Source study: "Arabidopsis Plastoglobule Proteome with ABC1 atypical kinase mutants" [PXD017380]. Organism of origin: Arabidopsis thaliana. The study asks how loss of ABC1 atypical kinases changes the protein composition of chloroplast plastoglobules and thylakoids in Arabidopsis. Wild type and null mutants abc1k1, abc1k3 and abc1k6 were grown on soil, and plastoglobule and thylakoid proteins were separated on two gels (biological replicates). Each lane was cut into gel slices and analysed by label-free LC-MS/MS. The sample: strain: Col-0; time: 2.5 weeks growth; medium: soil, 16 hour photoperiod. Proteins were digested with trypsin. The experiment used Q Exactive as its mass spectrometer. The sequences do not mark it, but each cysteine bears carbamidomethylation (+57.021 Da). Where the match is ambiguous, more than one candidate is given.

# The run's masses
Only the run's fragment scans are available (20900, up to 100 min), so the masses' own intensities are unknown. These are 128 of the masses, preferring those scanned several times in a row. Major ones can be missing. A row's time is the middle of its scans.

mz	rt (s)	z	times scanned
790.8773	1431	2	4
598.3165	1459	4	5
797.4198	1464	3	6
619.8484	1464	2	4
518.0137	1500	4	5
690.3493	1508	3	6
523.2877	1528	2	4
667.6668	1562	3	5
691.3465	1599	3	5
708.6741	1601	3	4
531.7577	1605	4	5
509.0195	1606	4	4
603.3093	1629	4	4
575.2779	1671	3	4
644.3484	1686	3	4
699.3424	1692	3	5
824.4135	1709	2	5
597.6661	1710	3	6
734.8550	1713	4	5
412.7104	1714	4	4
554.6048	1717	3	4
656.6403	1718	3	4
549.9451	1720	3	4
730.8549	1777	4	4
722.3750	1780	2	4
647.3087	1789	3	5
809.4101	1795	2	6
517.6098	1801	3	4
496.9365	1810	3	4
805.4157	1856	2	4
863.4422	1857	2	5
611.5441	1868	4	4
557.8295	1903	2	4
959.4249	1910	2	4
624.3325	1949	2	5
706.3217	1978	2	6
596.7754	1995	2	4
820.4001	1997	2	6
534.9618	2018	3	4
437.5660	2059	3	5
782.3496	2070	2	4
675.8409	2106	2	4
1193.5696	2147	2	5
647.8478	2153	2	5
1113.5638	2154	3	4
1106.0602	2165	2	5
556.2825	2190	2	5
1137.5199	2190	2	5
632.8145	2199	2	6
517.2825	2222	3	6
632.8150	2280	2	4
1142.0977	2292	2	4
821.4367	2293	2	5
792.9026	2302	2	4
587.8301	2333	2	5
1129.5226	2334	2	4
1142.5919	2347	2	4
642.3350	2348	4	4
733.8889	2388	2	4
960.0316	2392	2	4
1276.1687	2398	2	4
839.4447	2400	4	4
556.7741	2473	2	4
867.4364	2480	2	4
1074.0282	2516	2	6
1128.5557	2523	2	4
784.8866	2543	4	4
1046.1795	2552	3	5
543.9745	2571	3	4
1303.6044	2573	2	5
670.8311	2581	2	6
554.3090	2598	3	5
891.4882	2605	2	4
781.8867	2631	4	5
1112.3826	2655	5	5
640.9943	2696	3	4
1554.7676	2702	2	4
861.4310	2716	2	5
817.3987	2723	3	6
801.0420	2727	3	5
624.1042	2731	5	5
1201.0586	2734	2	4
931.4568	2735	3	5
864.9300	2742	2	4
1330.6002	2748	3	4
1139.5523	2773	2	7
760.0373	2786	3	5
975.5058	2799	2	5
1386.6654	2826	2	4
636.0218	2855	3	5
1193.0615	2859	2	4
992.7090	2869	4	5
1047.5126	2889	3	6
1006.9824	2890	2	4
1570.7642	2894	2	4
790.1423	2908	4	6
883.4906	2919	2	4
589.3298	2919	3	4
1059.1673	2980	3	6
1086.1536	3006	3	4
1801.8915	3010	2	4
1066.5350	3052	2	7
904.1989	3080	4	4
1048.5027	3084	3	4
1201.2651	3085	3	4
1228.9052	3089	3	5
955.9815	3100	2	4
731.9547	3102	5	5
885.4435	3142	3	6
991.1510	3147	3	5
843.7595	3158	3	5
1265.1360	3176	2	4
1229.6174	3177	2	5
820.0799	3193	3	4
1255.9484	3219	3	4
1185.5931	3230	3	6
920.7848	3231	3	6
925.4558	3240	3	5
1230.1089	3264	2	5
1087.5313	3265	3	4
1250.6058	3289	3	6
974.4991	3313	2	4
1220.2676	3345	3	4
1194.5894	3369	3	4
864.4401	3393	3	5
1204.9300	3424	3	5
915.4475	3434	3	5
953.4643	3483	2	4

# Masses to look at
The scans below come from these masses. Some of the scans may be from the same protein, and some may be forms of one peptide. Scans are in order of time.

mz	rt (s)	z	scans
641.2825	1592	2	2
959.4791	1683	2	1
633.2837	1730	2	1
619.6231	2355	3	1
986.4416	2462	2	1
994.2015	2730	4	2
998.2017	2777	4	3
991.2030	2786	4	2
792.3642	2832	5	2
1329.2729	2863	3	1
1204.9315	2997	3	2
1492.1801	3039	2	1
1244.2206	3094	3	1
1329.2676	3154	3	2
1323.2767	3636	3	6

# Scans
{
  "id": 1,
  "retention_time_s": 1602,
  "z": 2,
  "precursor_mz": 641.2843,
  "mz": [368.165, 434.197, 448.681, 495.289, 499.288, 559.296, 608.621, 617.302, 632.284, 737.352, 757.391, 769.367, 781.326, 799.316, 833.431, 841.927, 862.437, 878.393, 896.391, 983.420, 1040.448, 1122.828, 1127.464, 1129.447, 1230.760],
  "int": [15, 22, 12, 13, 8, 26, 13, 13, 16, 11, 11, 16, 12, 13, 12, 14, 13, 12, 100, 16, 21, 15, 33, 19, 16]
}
Annotated peaks: 434.20 y4+, 632.28 p-H2O++, 781.33 y6-H2O+, 878.39 y7-H2O+, 896.39 y7+, 983.42 y8+, 1040.45 y9+, 1127.46 y10+
Possible sequences:
* GPSGSPW(ox)YGSDR: very low, 30%
* GPSGSP(ox)WYGSDR: very low, 5%
* anything else: medium, 65%
The peaks do not settle the modification site.
Source protein: Chlorophyll a-b binding protein 2, chloroplastic (LHCB1.1, P0CJ48) (or a close relative), if the peptide is right

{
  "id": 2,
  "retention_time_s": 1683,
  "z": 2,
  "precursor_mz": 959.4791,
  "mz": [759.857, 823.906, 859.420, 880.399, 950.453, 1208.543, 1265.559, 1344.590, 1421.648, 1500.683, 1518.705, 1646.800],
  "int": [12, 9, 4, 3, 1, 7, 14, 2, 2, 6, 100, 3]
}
Annotated peaks: 759.86 y14++, 823.91 y15++, 859.42 y16++, 880.40 y7+, 1208.54 y11+, 1265.56 y12+, 1421.65 y13+, 1500.68 y14-H2O+, 1518.71 y14+, 1646.80 y15+
Possible sequences:
* TVAKPK(fo)GPSGSPWYGSDR: low, 40%
* anything else: low, 60%
Source protein: Chlorophyll a-b binding protein 2, chloroplastic (LHCB1.1, P0CJ48) (or a close relative), if the peptide is right

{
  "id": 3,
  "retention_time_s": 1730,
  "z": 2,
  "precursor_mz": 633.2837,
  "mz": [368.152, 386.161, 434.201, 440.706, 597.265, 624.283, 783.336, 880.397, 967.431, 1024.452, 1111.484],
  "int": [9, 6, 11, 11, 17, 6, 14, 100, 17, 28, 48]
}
Annotated peaks: 434.20 y4+, 440.71 y7++, 597.27 y5+, 624.28 p-H2O++, 880.40 y7+, 967.43 y8+, 1024.45 y9+, 1111.48 y10+
Possible sequences:
* GPSGSPWYGSDR: high, 99%
Source protein: Chlorophyll a-b binding protein 2, chloroplastic (LHCB1.1, P0CJ48) (or a close relative)

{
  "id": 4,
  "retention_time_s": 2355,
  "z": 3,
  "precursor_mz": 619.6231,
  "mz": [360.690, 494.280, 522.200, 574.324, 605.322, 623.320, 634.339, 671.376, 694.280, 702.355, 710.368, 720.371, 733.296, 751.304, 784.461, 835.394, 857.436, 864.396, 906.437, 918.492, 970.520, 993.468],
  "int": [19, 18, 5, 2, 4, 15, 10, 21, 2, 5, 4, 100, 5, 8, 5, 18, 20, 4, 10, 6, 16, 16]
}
Annotated peaks: 360.69 y6++, 494.28 y4+, 522.20 b4+, 623.32 y5+, 694.28 b6+, 702.36 y6-H2O+, 720.37 y6+, 733.30 b7-H2O+, 751.30 b7+, 835.39 y7+, 864.40 b8+, 906.44 y8+, 993.47 y9+
Possible sequences:
* YGWDTAGLSADPETFAR: high, 99%
Source protein: Chlorophyll a-b binding protein 2, chloroplastic (LHCB1.1, P0CJ48) (or a close relative)

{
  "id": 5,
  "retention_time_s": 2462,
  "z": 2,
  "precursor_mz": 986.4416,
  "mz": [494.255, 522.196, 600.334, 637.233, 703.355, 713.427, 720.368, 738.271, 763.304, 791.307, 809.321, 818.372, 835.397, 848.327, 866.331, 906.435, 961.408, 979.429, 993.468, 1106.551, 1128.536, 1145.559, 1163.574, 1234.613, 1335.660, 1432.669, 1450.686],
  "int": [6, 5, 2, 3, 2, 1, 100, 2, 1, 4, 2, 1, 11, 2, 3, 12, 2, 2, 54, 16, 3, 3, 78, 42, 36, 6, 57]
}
Against scan 4, the neutral mass is about 115.02 Da heavier. The peaks in common include scan 4's y6+, y7+, y8+ and y9+. Moved by the same mass: that scan's b4+ to 637.23 (b5+ here), b7+ to 866.33 (b8+ here), b8+ to 979.43 (b9+ here).
Annotated peaks: 522.20 b4+, 637.23 b5+, 720.37 y6+, 738.27 b6+, 791.31 b7-H2O+, 809.32 b7+, 818.37 y7-NH3+, 835.40 y7+, 848.33 b8-H2O+, 866.33 b8+, 906.44 y8+, 961.41 b9-H2O+, 979.43 b9+, 993.47 y9+, 1106.55 y10+, 1145.56 y11-H2O+, 1163.57 y11+, 1234.61 y12+, 1335.66 y13+, 1432.67 y14-H2O+, 1450.69 y14+
Possible sequences:
* DYGWDTAGLSADPETFAR: high, 99%
Source protein: Chlorophyll a-b binding protein 2, chloroplastic (LHCB1.1, P0CJ48) (or a close relative)

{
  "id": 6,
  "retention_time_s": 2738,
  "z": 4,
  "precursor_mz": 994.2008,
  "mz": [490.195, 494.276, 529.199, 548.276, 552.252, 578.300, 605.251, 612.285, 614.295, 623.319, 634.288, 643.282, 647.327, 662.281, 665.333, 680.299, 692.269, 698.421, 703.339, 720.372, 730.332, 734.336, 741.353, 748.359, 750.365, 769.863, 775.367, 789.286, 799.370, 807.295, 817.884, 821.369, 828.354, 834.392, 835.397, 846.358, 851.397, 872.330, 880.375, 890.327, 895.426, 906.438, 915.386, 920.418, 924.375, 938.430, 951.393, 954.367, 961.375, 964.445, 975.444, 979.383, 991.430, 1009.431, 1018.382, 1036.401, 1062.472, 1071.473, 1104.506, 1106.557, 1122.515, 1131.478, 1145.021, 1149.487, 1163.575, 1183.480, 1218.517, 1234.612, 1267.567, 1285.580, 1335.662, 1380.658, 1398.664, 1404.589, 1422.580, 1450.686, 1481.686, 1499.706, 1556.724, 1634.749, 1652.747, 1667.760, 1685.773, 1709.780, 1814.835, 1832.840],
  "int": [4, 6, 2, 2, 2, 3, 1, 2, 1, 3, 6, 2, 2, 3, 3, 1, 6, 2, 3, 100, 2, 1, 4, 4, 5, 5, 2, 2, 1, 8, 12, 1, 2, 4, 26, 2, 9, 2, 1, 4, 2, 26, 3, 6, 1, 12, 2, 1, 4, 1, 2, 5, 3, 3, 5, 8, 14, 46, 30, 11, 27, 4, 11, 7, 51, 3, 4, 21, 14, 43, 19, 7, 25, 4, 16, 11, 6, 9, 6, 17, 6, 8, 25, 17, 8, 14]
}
Compared with scan 5, the neutral mass is about 2001.91 Da heavier. Shared peaks include that scan's y6+, y7+, y8+, y10+, y11+, y12+, y13+ and y14+.
Annotated peaks: 490.20 internal-W(ox)DTA, 494.28 y4+, 578.30 b5+, 623.32 y5+, 647.33 b6-H2O+, 665.33 b6+, 692.27 internal-PGDYGW(ox), 703.34 y6-NH3+, 720.37 y6+, 817.88 y15-H2O++, 835.40 y7+, 851.40 b8+, 906.44 y8+, 920.42 b9-H2O+, 938.43 b9+, 1062.47 y20-H2O++, 1071.47 y20++, 1104.51 b11-H2O+, 1106.56 y10+, 1122.52 b11+, 1145.02 y21++, 1163.58 y11+, 1234.61 y12+, 1267.57 b12-H2O+, 1285.58 b12+, 1335.66 y13+, 1380.66 b13-H2O+, 1398.66 b13+, 1450.69 y14+, 1481.69 b14-H2O+, 1499.71 b14+, 1556.72 b15+, 1634.75 y15-H2O+, 1652.75 y15+, 1667.76 b16-H2O+, 1685.77 b16+, 1709.78 y16+, 1814.84 b17-H2O+, 1832.84 b17+
Possible sequences:
* YLGPFSGESPSYLTGEFPGDYGW(ox)DTAGLSADPETFAR: medium, 70%
* YLGPFSGESPSYLTGEFP(ox)GDYGWDTAGLSADPETFAR: very low, 15%
The peaks do not settle the modification site.
Source protein: Chlorophyll a-b binding protein 2, chloroplastic (LHCB1.1, P0CJ48) (or a close relative)

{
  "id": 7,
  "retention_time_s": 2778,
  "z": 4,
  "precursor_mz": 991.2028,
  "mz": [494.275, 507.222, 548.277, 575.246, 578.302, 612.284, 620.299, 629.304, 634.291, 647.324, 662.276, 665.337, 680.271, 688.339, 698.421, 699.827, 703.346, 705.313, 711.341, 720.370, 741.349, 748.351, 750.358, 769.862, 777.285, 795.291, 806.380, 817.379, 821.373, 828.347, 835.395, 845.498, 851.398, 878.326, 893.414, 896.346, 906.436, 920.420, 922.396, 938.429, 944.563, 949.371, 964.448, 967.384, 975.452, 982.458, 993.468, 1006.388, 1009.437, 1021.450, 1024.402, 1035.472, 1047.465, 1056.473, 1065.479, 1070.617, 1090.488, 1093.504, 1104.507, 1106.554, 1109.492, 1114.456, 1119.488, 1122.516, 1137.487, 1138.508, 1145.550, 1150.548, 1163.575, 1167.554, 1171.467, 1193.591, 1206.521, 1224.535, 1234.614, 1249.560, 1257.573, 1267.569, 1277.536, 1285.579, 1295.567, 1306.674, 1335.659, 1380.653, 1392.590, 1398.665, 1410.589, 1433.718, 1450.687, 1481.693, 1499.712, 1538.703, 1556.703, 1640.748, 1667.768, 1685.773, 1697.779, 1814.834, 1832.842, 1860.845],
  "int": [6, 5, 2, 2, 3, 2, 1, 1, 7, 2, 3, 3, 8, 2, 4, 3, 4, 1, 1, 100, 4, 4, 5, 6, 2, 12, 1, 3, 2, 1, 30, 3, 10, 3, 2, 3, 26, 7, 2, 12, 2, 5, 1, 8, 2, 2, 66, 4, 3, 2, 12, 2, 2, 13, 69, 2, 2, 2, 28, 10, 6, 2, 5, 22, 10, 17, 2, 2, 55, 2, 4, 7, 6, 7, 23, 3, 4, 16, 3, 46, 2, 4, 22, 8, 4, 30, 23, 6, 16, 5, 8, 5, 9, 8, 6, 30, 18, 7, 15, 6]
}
Compared with scan 5, this peptide measures about 1989.91 Da heavier. The peaks in common include scan 5's y7+, y8+, y9+, y10+, y11+, y12+, y13+ and y14+.
Annotated peaks: 494.28 y4+, 578.30 b5+, 647.32 b6-H2O+, 665.34 b6+, 680.27 internal-PGDYGW(kyn), 703.35 y6-NH3+, 720.37 y6+, 835.40 y7+, 851.40 b8+, 906.44 y8+, 920.42 b9-H2O+, 938.43 b9+, 975.45 y9-H2O+, 993.47 y9+, 1056.47 y20-H2O++, 1065.48 y20++, 1104.51 b11-H2O+, 1106.55 y10+, 1122.52 b11+, 1163.58 y11+, 1234.61 y12+, 1267.57 b12-H2O+, 1285.58 b12+, 1335.66 y13+, 1380.65 b13-H2O+, 1398.67 b13+, 1450.69 y14+, 1481.69 b14-H2O+, 1499.71 b14+, 1640.75 y15+, 1667.77 b16-H2O+, 1685.77 b16+, 1697.78 y16+, 1832.84 b17+, 1860.85 y17+
Possible sequences:
* YLGPFSGESPSYLTGEFPGDYGW(kyn)DTAGLSADPETFAR: fairly high, 90%
Source protein: Chlorophyll a-b binding protein 2, chloroplastic (LHCB1.1, P0CJ48) (or a close relative)

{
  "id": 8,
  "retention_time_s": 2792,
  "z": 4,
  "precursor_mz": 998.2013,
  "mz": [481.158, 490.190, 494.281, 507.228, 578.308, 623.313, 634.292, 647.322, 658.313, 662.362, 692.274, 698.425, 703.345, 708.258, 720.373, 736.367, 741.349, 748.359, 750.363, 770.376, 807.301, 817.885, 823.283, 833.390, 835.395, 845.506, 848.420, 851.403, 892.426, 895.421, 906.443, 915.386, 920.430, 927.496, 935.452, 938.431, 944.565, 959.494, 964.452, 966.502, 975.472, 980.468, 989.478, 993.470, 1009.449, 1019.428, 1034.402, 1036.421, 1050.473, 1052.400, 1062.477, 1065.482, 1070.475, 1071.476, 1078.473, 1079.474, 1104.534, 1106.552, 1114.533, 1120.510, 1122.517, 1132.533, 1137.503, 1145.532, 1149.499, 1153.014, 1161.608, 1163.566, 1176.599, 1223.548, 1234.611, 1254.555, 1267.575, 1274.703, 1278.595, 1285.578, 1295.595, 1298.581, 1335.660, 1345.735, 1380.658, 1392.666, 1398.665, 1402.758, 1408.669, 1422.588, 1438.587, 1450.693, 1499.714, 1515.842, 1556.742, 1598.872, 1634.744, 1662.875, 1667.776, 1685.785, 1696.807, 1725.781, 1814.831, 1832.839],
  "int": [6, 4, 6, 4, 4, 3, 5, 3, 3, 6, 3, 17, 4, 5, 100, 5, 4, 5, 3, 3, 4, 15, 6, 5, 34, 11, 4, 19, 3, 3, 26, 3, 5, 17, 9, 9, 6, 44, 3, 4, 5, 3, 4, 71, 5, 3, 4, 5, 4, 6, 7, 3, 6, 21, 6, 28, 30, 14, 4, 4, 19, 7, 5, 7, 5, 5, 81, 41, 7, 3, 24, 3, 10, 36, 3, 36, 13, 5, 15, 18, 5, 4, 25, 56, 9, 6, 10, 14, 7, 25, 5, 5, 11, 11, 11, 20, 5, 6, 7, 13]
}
Relative to scan 7, the neutral mass is about 27.99 Da heavier. The peaks in common include that scan's y7+, y8+, y9+, y10+, y11+, y12+, y13+ and y14+. Moved by the same mass, divided by the ion's charge: that scan's y16+ to 1725.78, y20++ to 1079.47.
Annotated peaks: 494.28 y4+, 578.31 b5+, 623.31 y5+, 647.32 b6-H2O+, 703.35 y6-NH3+, 720.37 y6+, 833.39 b8-H2O+, 835.40 y7+, 851.40 b8+, 906.44 y8+, 920.43 b9-H2O+, 938.43 b9+, 975.47 y9-H2O+, 993.47 y9+, 1070.48 y20-H2O++, 1079.47 y20++, 1106.55 y10+, 1122.52 b11+, 1153.01 y21++, 1163.57 y11+, 1234.61 y12+, 1267.58 b12-H2O+, 1285.58 b12+, 1335.66 y13+, 1380.66 b13-H2O+, 1398.67 b13+, 1450.69 y14+, 1499.71 b14+, 1556.74 b15+, 1634.74 y30++, 1667.78 b16-H2O+, 1685.79 b16+, 1725.78 y16+, 1814.83 b17-H2O+, 1832.84 b17+
Possible sequences:
* YLGPFSGESPSYLTGEFPGDYGW(diox)DTAGLSADPETFAR: fairly high, 85%
* anything else: very low, 15%
Source protein: Chlorophyll a-b binding protein 2, chloroplastic (LHCB1.1, P0CJ48) (or a close relative)

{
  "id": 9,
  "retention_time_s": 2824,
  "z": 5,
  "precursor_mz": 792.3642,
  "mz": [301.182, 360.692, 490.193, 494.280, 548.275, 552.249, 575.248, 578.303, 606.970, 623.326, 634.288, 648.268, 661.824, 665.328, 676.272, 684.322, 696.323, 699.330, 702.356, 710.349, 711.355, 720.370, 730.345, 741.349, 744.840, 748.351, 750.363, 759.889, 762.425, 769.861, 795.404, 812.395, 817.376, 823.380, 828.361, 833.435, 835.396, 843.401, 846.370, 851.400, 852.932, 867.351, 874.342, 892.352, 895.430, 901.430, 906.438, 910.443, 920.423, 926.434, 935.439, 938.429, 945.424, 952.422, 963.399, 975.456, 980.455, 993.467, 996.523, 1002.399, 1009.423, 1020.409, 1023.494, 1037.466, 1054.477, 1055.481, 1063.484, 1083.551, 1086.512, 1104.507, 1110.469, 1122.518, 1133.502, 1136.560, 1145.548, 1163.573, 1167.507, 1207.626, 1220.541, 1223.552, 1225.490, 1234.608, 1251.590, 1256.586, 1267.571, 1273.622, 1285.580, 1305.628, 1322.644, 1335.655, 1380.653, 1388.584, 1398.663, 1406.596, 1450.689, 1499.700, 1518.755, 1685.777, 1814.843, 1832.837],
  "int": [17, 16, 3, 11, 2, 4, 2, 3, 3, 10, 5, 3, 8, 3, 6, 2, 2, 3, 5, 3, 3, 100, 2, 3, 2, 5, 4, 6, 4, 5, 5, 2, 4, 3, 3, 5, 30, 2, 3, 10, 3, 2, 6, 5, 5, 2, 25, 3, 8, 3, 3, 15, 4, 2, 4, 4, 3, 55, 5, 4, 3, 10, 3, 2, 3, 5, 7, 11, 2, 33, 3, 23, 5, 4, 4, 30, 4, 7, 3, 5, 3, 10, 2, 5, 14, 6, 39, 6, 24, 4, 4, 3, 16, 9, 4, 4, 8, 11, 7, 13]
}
Relative to scan 7, the neutral mass is about 4.00 Da lighter. Shared peaks include that scan's y6+, y7+, y8+, y9+, y11+, y12+, y13+ and y14+. Moved by the same mass, divided by the ion's charge: scan 7's y20++ to 1063.48.
Annotated peaks: 360.69 y6++, 490.19 internal-PGDYG, 494.28 y4+, 578.30 b5+, 623.33 y5+, 665.33 b6+, 676.27 internal-PGDYGW, 702.36 y6-H2O+, 720.37 y6+, 817.38 y7-H2O+, 835.40 y7+, 851.40 b8+, 906.44 y8+, 920.42 b9-H2O+, 938.43 b9+, 975.46 y9-H2O+, 993.47 y9+, 1054.48 y20-H2O++, 1063.48 y20++, 1104.51 b11-H2O+, 1122.52 b11+, 1145.55 y11-H2O+, 1163.57 y11+, 1234.61 y12+, 1267.57 b12-H2O+, 1285.58 b12+, 1335.66 y13+, 1380.65 b13-H2O+, 1398.66 b13+, 1450.69 y14+, 1499.70 b14+, 1685.78 b16+, 1814.84 b17-H2O+, 1832.84 b17+
Possible sequences:
* YLGPFSGESPSYLTGEFPGDYGWDTAGLSADPETFAR: high, 99%
Source protein: Chlorophyll a-b binding protein 2, chloroplastic (LHCB1.1, P0CJ48) (or a close relative)

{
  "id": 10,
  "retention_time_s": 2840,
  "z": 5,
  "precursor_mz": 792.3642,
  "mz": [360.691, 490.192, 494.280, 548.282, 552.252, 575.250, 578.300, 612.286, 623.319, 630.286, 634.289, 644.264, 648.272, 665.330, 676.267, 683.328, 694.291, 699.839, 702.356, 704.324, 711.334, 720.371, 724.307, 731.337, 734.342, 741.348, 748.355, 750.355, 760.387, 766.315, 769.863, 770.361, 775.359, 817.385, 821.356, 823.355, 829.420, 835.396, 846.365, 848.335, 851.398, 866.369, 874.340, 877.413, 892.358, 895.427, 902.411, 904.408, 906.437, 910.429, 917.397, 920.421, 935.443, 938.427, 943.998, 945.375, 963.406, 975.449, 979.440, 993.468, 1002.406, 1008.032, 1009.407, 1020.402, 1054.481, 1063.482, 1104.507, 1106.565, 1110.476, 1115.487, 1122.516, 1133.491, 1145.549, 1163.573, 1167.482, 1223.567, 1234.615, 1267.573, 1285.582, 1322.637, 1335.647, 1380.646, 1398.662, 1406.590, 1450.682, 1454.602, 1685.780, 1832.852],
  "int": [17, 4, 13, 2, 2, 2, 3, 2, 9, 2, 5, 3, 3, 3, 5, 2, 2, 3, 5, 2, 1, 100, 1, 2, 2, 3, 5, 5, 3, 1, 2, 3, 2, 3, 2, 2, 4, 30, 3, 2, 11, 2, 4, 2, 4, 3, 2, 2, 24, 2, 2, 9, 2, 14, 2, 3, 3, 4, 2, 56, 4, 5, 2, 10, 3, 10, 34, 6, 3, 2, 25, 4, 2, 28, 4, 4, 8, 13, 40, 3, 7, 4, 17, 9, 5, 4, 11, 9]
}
The same precursor as scan 9 and at about the same time. The peaks in common include that scan's y7+, y8+, y9+, y11+, y12+, y13+, y14+ and y20++.
Annotated peaks: 360.69 y6++, 494.28 y4+, 578.30 b5+, 623.32 y5+, 665.33 b6+, 702.36 y6-H2O+, 720.37 y6+, 817.39 y7-H2O+, 835.40 y7+, 851.40 b8+, 906.44 y8+, 920.42 b9-H2O+, 938.43 b9+, 975.45 y9-H2O+, 993.47 y9+, 1054.48 y20-H2O++, 1063.48 y20++, 1104.51 b11-H2O+, 1106.57 y10+, 1122.52 b11+, 1163.57 y11+, 1234.62 y12+, 1267.57 b12-H2O+, 1285.58 b12+, 1335.65 y13+, 1380.65 b13-H2O+, 1398.66 b13+, 1450.68 y14+, 1685.78 b16+, 1832.85 b17+
Possible sequences:
* YLGPFSGESPSYLTGEFPGDYGWDTAGLSADPETFAR: high, 99%
Source protein: Chlorophyll a-b binding protein 2, chloroplastic (LHCB1.1, P0CJ48) (or a close relative)

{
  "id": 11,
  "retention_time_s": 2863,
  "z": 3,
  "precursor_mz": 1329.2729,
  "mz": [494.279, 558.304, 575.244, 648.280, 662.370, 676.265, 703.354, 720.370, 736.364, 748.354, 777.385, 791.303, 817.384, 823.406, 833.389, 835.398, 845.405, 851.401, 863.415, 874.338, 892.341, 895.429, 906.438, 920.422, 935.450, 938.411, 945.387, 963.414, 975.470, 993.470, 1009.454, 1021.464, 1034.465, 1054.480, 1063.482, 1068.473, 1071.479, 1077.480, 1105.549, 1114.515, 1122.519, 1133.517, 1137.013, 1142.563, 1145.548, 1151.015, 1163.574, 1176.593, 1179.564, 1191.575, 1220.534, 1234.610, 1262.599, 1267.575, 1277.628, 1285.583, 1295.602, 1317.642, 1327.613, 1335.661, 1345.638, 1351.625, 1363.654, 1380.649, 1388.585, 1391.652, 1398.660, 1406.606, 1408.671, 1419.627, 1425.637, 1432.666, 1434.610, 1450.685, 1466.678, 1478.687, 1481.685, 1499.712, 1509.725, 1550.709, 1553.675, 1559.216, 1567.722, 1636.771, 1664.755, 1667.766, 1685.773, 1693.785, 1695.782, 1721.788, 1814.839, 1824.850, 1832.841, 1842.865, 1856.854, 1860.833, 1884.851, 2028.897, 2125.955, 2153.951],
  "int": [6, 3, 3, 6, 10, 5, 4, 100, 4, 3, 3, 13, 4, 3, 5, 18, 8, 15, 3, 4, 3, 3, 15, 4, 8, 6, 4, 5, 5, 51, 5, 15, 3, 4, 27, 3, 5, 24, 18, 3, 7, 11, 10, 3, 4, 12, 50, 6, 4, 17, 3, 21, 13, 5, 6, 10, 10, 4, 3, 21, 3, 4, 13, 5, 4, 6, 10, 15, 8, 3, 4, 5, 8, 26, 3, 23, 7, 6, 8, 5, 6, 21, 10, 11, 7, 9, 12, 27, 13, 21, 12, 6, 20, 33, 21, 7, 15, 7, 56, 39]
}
Compared with scan 9, the neutral mass is about 28.01 Da heavier. The peaks in common include scan 9's b17+, y4+, y6+, y7+, y8+, y9+, y11+ and y12+. Shifted by that mass, divided by the ion's charge: that scan's y13+ to 1363.65, y14+ to 1478.69, y20++ to 1077.48.
Annotated peaks: 494.28 y4+, 703.35 y6-NH3+, 720.37 y6+, 817.38 y7-H2O+, 823.41 a8+, 833.39 b8-H2O+, 835.40 y7+, 851.40 b8+, 906.44 y8+, 920.42 b9-H2O+, 975.47 y9-H2O+, 993.47 y9+, 1068.47 y20-H2O++, 1077.48 y20++, 1122.52 b11+, 1151.02 y21++, 1163.57 y11+, 1234.61 y12+, 1267.58 b12-H2O+, 1285.58 b12+, 1345.64 y13-H2O+, 1363.65 y13+, 1380.65 b13-H2O+, 1398.66 b13+, 1478.69 y14+, 1481.69 b14-H2O+, 1499.71 b14+, 1559.22 y29-H2O++, 1664.76 y15+, 1667.77 b16-H2O+, 1685.77 b16+, 1721.79 y16+, 1814.84 b17-H2O+, 1832.84 b17+, 1884.85 y17+, 2153.95 y20+
Possible sequences:
* YLGPFSGESPSYLTGEFPGDYGWDT(fo)AGLSADPETFAR: low, 60%
* anything else: low, 40%
Source protein: Chlorophyll a-b binding protein 2, chloroplastic (LHCB1.1, P0CJ48) (or a close relative), if the peptide is right

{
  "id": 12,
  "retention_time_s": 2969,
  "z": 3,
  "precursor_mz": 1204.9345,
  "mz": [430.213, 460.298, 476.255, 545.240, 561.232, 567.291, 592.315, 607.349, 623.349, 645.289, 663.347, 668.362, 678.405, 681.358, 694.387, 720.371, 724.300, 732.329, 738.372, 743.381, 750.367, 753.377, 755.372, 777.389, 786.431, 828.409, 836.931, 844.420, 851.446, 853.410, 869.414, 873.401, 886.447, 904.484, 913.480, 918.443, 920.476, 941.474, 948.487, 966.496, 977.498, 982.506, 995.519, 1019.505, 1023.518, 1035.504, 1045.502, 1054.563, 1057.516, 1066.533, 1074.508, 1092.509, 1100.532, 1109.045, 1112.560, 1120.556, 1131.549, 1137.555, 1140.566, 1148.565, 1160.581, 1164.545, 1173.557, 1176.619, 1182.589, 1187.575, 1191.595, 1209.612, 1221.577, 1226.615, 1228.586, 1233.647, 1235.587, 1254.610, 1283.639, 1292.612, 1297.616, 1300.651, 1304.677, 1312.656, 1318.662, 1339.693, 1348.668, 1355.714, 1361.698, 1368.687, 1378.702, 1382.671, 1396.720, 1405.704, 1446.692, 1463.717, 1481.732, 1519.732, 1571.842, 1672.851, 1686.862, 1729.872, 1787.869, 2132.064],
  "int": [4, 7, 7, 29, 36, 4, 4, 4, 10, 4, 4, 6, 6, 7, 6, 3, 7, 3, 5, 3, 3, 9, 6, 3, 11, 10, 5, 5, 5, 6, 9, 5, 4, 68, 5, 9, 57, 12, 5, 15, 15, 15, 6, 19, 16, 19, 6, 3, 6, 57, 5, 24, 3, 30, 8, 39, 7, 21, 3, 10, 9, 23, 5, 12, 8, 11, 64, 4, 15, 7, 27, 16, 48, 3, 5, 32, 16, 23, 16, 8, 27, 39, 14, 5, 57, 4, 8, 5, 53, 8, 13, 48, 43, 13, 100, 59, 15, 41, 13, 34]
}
Annotated peaks: 561.23 internal-PGGSFD, 592.32 b7-NH3+, 607.35 y5+, 645.29 internal-PEAFAE, 681.36 y13++, 777.39 b9-H2O+, 786.43 y15++, 904.48 y8+, 1019.51 y9+, 1057.52 y21-H2O++, 1066.53 y21++, 1092.51 b12+, 1120.56 y10+, 1187.58 b13-H2O+, 1191.60 y11+, 1300.65 b14-H2O+, 1304.68 y12+, 1318.66 b14+, 1361.70 y13+, 1463.72 b15-H2O+, 1481.73 b15+, 1571.84 y15+, 1686.86 y16+, 2132.06 y21+
Possible sequences:
* VAGNGPLGEAED(-h2o)LLYPGGSFDPLGLATDPEAFAELK: very low, 25%
* VAGNGPLGE(-h2o)AEDLLYPGGSFDPLGLATDPEAFAELK: very low, 10%
* VAGNGPLGEAE(-h2o)DLLYPGGSFDPLGLATDPEAFAELK: very low, 5%
* anything else: low, 60%
The peaks do not settle the modification site.
Source protein: Chlorophyll a-b binding protein 2, chloroplastic (LHCB1.1, P0CJ48) (or a close relative), if the peptide is right

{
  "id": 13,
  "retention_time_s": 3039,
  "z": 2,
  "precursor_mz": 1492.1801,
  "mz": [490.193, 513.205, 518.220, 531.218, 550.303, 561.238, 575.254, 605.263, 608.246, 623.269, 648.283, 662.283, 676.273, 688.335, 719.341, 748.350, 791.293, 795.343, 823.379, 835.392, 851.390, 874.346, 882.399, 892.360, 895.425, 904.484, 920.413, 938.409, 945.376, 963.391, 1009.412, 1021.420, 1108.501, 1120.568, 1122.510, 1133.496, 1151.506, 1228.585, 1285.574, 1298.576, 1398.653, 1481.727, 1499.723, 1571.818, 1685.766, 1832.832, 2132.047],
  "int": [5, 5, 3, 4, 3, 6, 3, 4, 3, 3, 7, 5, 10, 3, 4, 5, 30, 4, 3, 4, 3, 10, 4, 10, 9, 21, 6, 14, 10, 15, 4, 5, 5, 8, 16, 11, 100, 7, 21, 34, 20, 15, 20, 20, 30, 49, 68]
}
Against scan 9, this peptide measures about 974.44 Da lighter. The peaks in common include scan 9's b8+, b9+, b11+, b12+, b13+, b14+, b16+ and b17+.
Annotated peaks: 490.19 internal-PGDYG, 676.27 internal-PGDYGW, 719.34 y7+, 851.39 b8+, 882.40 y8+, 920.41 b9-H2O+, 938.41 b9+, 1122.51 b11+, 1133.50 y11-H2O+, 1151.51 y11+, 1285.57 b12+, 1298.58 y12+, 1398.65 b13+, 1499.72 b14+, 1685.77 b16+, 1832.83 b17+
Possible sequences:
* YLGPFSGESPSYLTGEFPGDYGWDTAGL: fairly high, 90%
Source protein: Chlorophyll a-b binding protein 2, chloroplastic (LHCB1.1, P0CJ48) (or a close relative)

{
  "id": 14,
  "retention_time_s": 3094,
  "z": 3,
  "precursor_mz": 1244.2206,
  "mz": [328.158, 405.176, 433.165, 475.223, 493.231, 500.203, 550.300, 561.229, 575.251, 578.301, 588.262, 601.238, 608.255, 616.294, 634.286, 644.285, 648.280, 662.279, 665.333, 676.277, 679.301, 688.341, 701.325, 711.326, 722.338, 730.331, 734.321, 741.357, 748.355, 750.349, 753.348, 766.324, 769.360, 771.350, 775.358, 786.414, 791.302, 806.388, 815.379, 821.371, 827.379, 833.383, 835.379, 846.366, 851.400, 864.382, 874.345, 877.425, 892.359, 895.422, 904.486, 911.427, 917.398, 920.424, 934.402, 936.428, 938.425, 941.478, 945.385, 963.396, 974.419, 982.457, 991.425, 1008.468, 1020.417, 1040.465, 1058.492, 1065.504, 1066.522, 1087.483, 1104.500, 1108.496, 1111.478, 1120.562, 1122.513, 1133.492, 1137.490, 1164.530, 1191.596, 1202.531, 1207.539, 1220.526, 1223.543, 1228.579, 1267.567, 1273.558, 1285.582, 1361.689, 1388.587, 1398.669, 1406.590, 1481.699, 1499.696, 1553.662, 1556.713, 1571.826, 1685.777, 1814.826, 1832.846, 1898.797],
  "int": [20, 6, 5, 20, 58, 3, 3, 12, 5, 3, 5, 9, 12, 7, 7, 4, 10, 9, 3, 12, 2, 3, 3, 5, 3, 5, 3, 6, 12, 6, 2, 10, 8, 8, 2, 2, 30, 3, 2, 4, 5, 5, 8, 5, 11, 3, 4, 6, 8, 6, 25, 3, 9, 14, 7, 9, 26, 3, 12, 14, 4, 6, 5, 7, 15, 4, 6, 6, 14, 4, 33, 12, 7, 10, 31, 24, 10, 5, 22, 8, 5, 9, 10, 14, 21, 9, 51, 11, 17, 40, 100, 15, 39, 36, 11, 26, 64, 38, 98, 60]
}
Relative to scan 9, this peptide measures about 227.14 Da lighter. Shared peaks include scan 9's b8+, b9+, b11+, b12+, b13+, b14+, b16+ and b17+. Shifted by that mass: scan 9's y6+ to 493.23 (y4+ here), y7+ to 608.26 (y5+ here), y8+ to 679.30 (y6+ here), y9+ to 766.32 (y7+ here), y11+ to 936.43 (y9+ here).
Annotated peaks: 475.22 y4-H2O+, 493.23 y4+, 550.30 a5+, 578.30 b5+, 608.26 y5+, 665.33 b6+, 676.28 internal-PGDYGW, 679.30 y6+, 722.34 b7+, 766.32 y7+, 833.38 b8-H2O+, 851.40 b8+, 920.42 b9-H2O+, 936.43 y9+, 938.43 b9+, 1104.50 b11-H2O+, 1108.50 y11+, 1122.51 b11+, 1223.54 y12+, 1267.57 b12-H2O+, 1285.58 b12+, 1398.67 b13+, 1481.70 b14-H2O+, 1499.70 b14+, 1556.71 b15+, 1685.78 b16+, 1814.83 b17-H2O+, 1832.85 b17+, 1898.80 y18+
Possible sequences:
* YLGPFSGESPSYLTGEFPGDYGWDTAGLSADPETF: high, 99%
Source protein: Chlorophyll a-b binding protein 2, chloroplastic (LHCB1.1, P0CJ48) (or a close relative)

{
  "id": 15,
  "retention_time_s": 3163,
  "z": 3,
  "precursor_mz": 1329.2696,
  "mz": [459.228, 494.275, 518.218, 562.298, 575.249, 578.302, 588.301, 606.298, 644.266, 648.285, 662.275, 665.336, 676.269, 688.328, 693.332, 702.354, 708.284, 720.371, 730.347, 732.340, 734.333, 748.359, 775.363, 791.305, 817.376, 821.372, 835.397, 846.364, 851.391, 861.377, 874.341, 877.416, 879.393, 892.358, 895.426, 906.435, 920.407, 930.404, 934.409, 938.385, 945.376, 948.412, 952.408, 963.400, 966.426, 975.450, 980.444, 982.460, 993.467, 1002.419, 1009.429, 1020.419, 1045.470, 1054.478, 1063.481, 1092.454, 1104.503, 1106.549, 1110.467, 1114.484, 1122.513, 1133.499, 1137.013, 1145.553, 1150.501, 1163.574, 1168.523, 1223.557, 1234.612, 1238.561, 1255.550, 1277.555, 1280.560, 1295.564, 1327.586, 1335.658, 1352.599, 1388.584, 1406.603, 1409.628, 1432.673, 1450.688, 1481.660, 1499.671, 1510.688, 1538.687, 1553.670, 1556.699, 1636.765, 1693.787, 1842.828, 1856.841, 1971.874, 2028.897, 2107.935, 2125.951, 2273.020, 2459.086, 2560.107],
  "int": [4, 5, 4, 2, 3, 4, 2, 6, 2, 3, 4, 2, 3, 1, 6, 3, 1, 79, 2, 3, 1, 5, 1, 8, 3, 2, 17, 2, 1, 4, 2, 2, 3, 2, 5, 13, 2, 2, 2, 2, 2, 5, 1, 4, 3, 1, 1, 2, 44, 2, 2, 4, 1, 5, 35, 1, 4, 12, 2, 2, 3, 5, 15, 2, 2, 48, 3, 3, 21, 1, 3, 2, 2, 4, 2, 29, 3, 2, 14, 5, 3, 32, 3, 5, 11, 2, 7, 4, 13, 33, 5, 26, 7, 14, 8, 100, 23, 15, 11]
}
Annotated peaks: 494.28 y4+, 578.30 b5+, 606.30 y5-NH3+, 665.34 a6+, 693.33 b6+, 702.35 y6-H2O+, 720.37 y6+, 732.34 b7-H2O+, 835.40 y7+, 851.39 a8+, 861.38 b8-H2O+, 879.39 b8+, 906.44 y8+, 920.41 y17-NH3++, 948.41 b9-H2O+, 966.43 b9+, 975.45 y9-H2O+, 993.47 y9+, 1045.47 b10-H2O+, 1054.48 y20-H2O++, 1063.48 b10+, 1106.55 y10+, 1122.51 a11+, 1137.01 y21++, 1145.55 y11-H2O+, 1150.50 b11+, 1163.57 y11+, 1234.61 y12+, 1280.56 y24++, 1295.56 b12-H2O+, 1335.66 y13+, 1409.63 y26-H2O++, 1432.67 y14-H2O+, 1450.69 y14+, 1510.69 y28++, 1636.77 y15+, 1693.79 y16+, 1842.83 b17-H2O+, 1856.84 y17+, 1971.87 y18+, 2028.90 y19+, 2107.94 y20-H2O+, 2125.95 y20+, 2273.02 y21+, 2459.09 y23+, 2560.11 y24+
Possible sequences:
* YLGPFS(fo)GESPSYLTGEFPGDYGWDTAGLSADPETFAR: low, 40%
* (fo)-YLGPFSGESPSYLTGEFPGDYGWDTAGLSADPETFAR: very low, 10%
* anything else: low, 50%
The peaks do not settle the modification site.
Source protein: Chlorophyll a-b binding protein 2, chloroplastic (LHCB1.1, P0CJ48) (or a close relative), if the peptide is right

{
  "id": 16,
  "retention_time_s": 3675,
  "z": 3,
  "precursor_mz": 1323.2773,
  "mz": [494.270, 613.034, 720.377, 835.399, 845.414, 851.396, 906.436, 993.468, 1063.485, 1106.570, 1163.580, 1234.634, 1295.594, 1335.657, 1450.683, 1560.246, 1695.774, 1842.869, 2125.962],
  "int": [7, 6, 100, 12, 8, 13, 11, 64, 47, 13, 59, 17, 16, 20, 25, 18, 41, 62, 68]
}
Against scan 5, this peptide measures about 1995.94 Da heavier. Shared peaks include that scan's y6+, y7+, y8+, y9+, y11+, y13+ and y14+.
Annotated peaks: 494.27 y4+, 720.38 y6+, 835.40 y7+, 851.40 b8+, 906.44 y8+, 993.47 y9+, 1063.49 y20++, 1163.58 y11+, 1295.59 b12+, 1335.66 y13+, 1450.68 y14+, 1695.77 b16+, 1842.87 b17+, 2125.96 y20+
Possible sequences:
* YLGPFSGEPPSYLTGEFPGDYGWDTAGLSADPETFAR: fairly high, 90%
Source protein: a variant or close relative of Chlorophyll a-b binding protein 2, chloroplastic (LHCB1.1, P0CJ48)

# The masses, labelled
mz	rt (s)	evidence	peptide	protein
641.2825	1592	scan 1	GPSGSPW(ox)YGSDR (only a guess)	LHCB1.1 (or a close relative), if the peptide is right
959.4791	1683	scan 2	TVAKPK(fo)GPSGSPWYGSDR (only a guess)	LHCB1.1 (or a close relative), if the peptide is right
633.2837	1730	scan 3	GPSGSPWYGSDR	LHCB1.1 (or a close relative)
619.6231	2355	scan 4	YGWDTAGLSADPETFAR	LHCB1.1 (or a close relative)
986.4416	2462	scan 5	DYGWDTAGLSADPETFAR	LHCB1.1 (or a close relative)
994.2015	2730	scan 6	YLGPFSGESPSYLTGEFPGDYGW(ox)DTAGLSADPETFAR (site uncertain)	LHCB1.1 (or a close relative)
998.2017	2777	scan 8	YLGPFSGESPSYLTGEFPGDYGW(diox)DTAGLSADPETFAR	LHCB1.1 (or a close relative)
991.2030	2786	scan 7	YLGPFSGESPSYLTGEFPGDYGW(kyn)DTAGLSADPETFAR	LHCB1.1 (or a close relative)
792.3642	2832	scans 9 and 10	YLGPFSGESPSYLTGEFPGDYGWDTAGLSADPETFAR	LHCB1.1 (or a close relative)
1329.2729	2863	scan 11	YLGPFSGESPSYLTGEFPGDYGWDT(fo)AGLSADPETFAR (uncertain)	LHCB1.1 (or a close relative), if the peptide is right
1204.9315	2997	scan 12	VAGNGPLGEAED(-h2o)LLYPGGSFDPLGLATDPEAFAELK (only a guess)	LHCB1.1 (or a close relative), if the peptide is right
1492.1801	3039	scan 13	YLGPFSGESPSYLTGEFPGDYGWDTAGL	LHCB1.1 (or a close relative)
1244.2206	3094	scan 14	YLGPFSGESPSYLTGEFPGDYGWDTAGLSADPETF	LHCB1.1 (or a close relative)
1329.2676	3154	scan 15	YLGPFS(fo)GESPSYLTGEFPGDYGWDTAGLSADPETFAR (only a guess)	LHCB1.1 (or a close relative), if the peptide is right
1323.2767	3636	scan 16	YLGPFSGEPPSYLTGEFPGDYGWDTAGLSADPETFAR	a variant or close relative of LHCB1.1

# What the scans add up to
- Scans 3, 4, 5, 6, 7, 8, 9, 10, 13, 14 and 16: 7 peptides of Chlorophyll a-b binding protein 2, chloroplastic (LHCB1.1, P0CJ48) or of its close relatives. Scans 1, 2, 11, 12 and 15 may belong here too.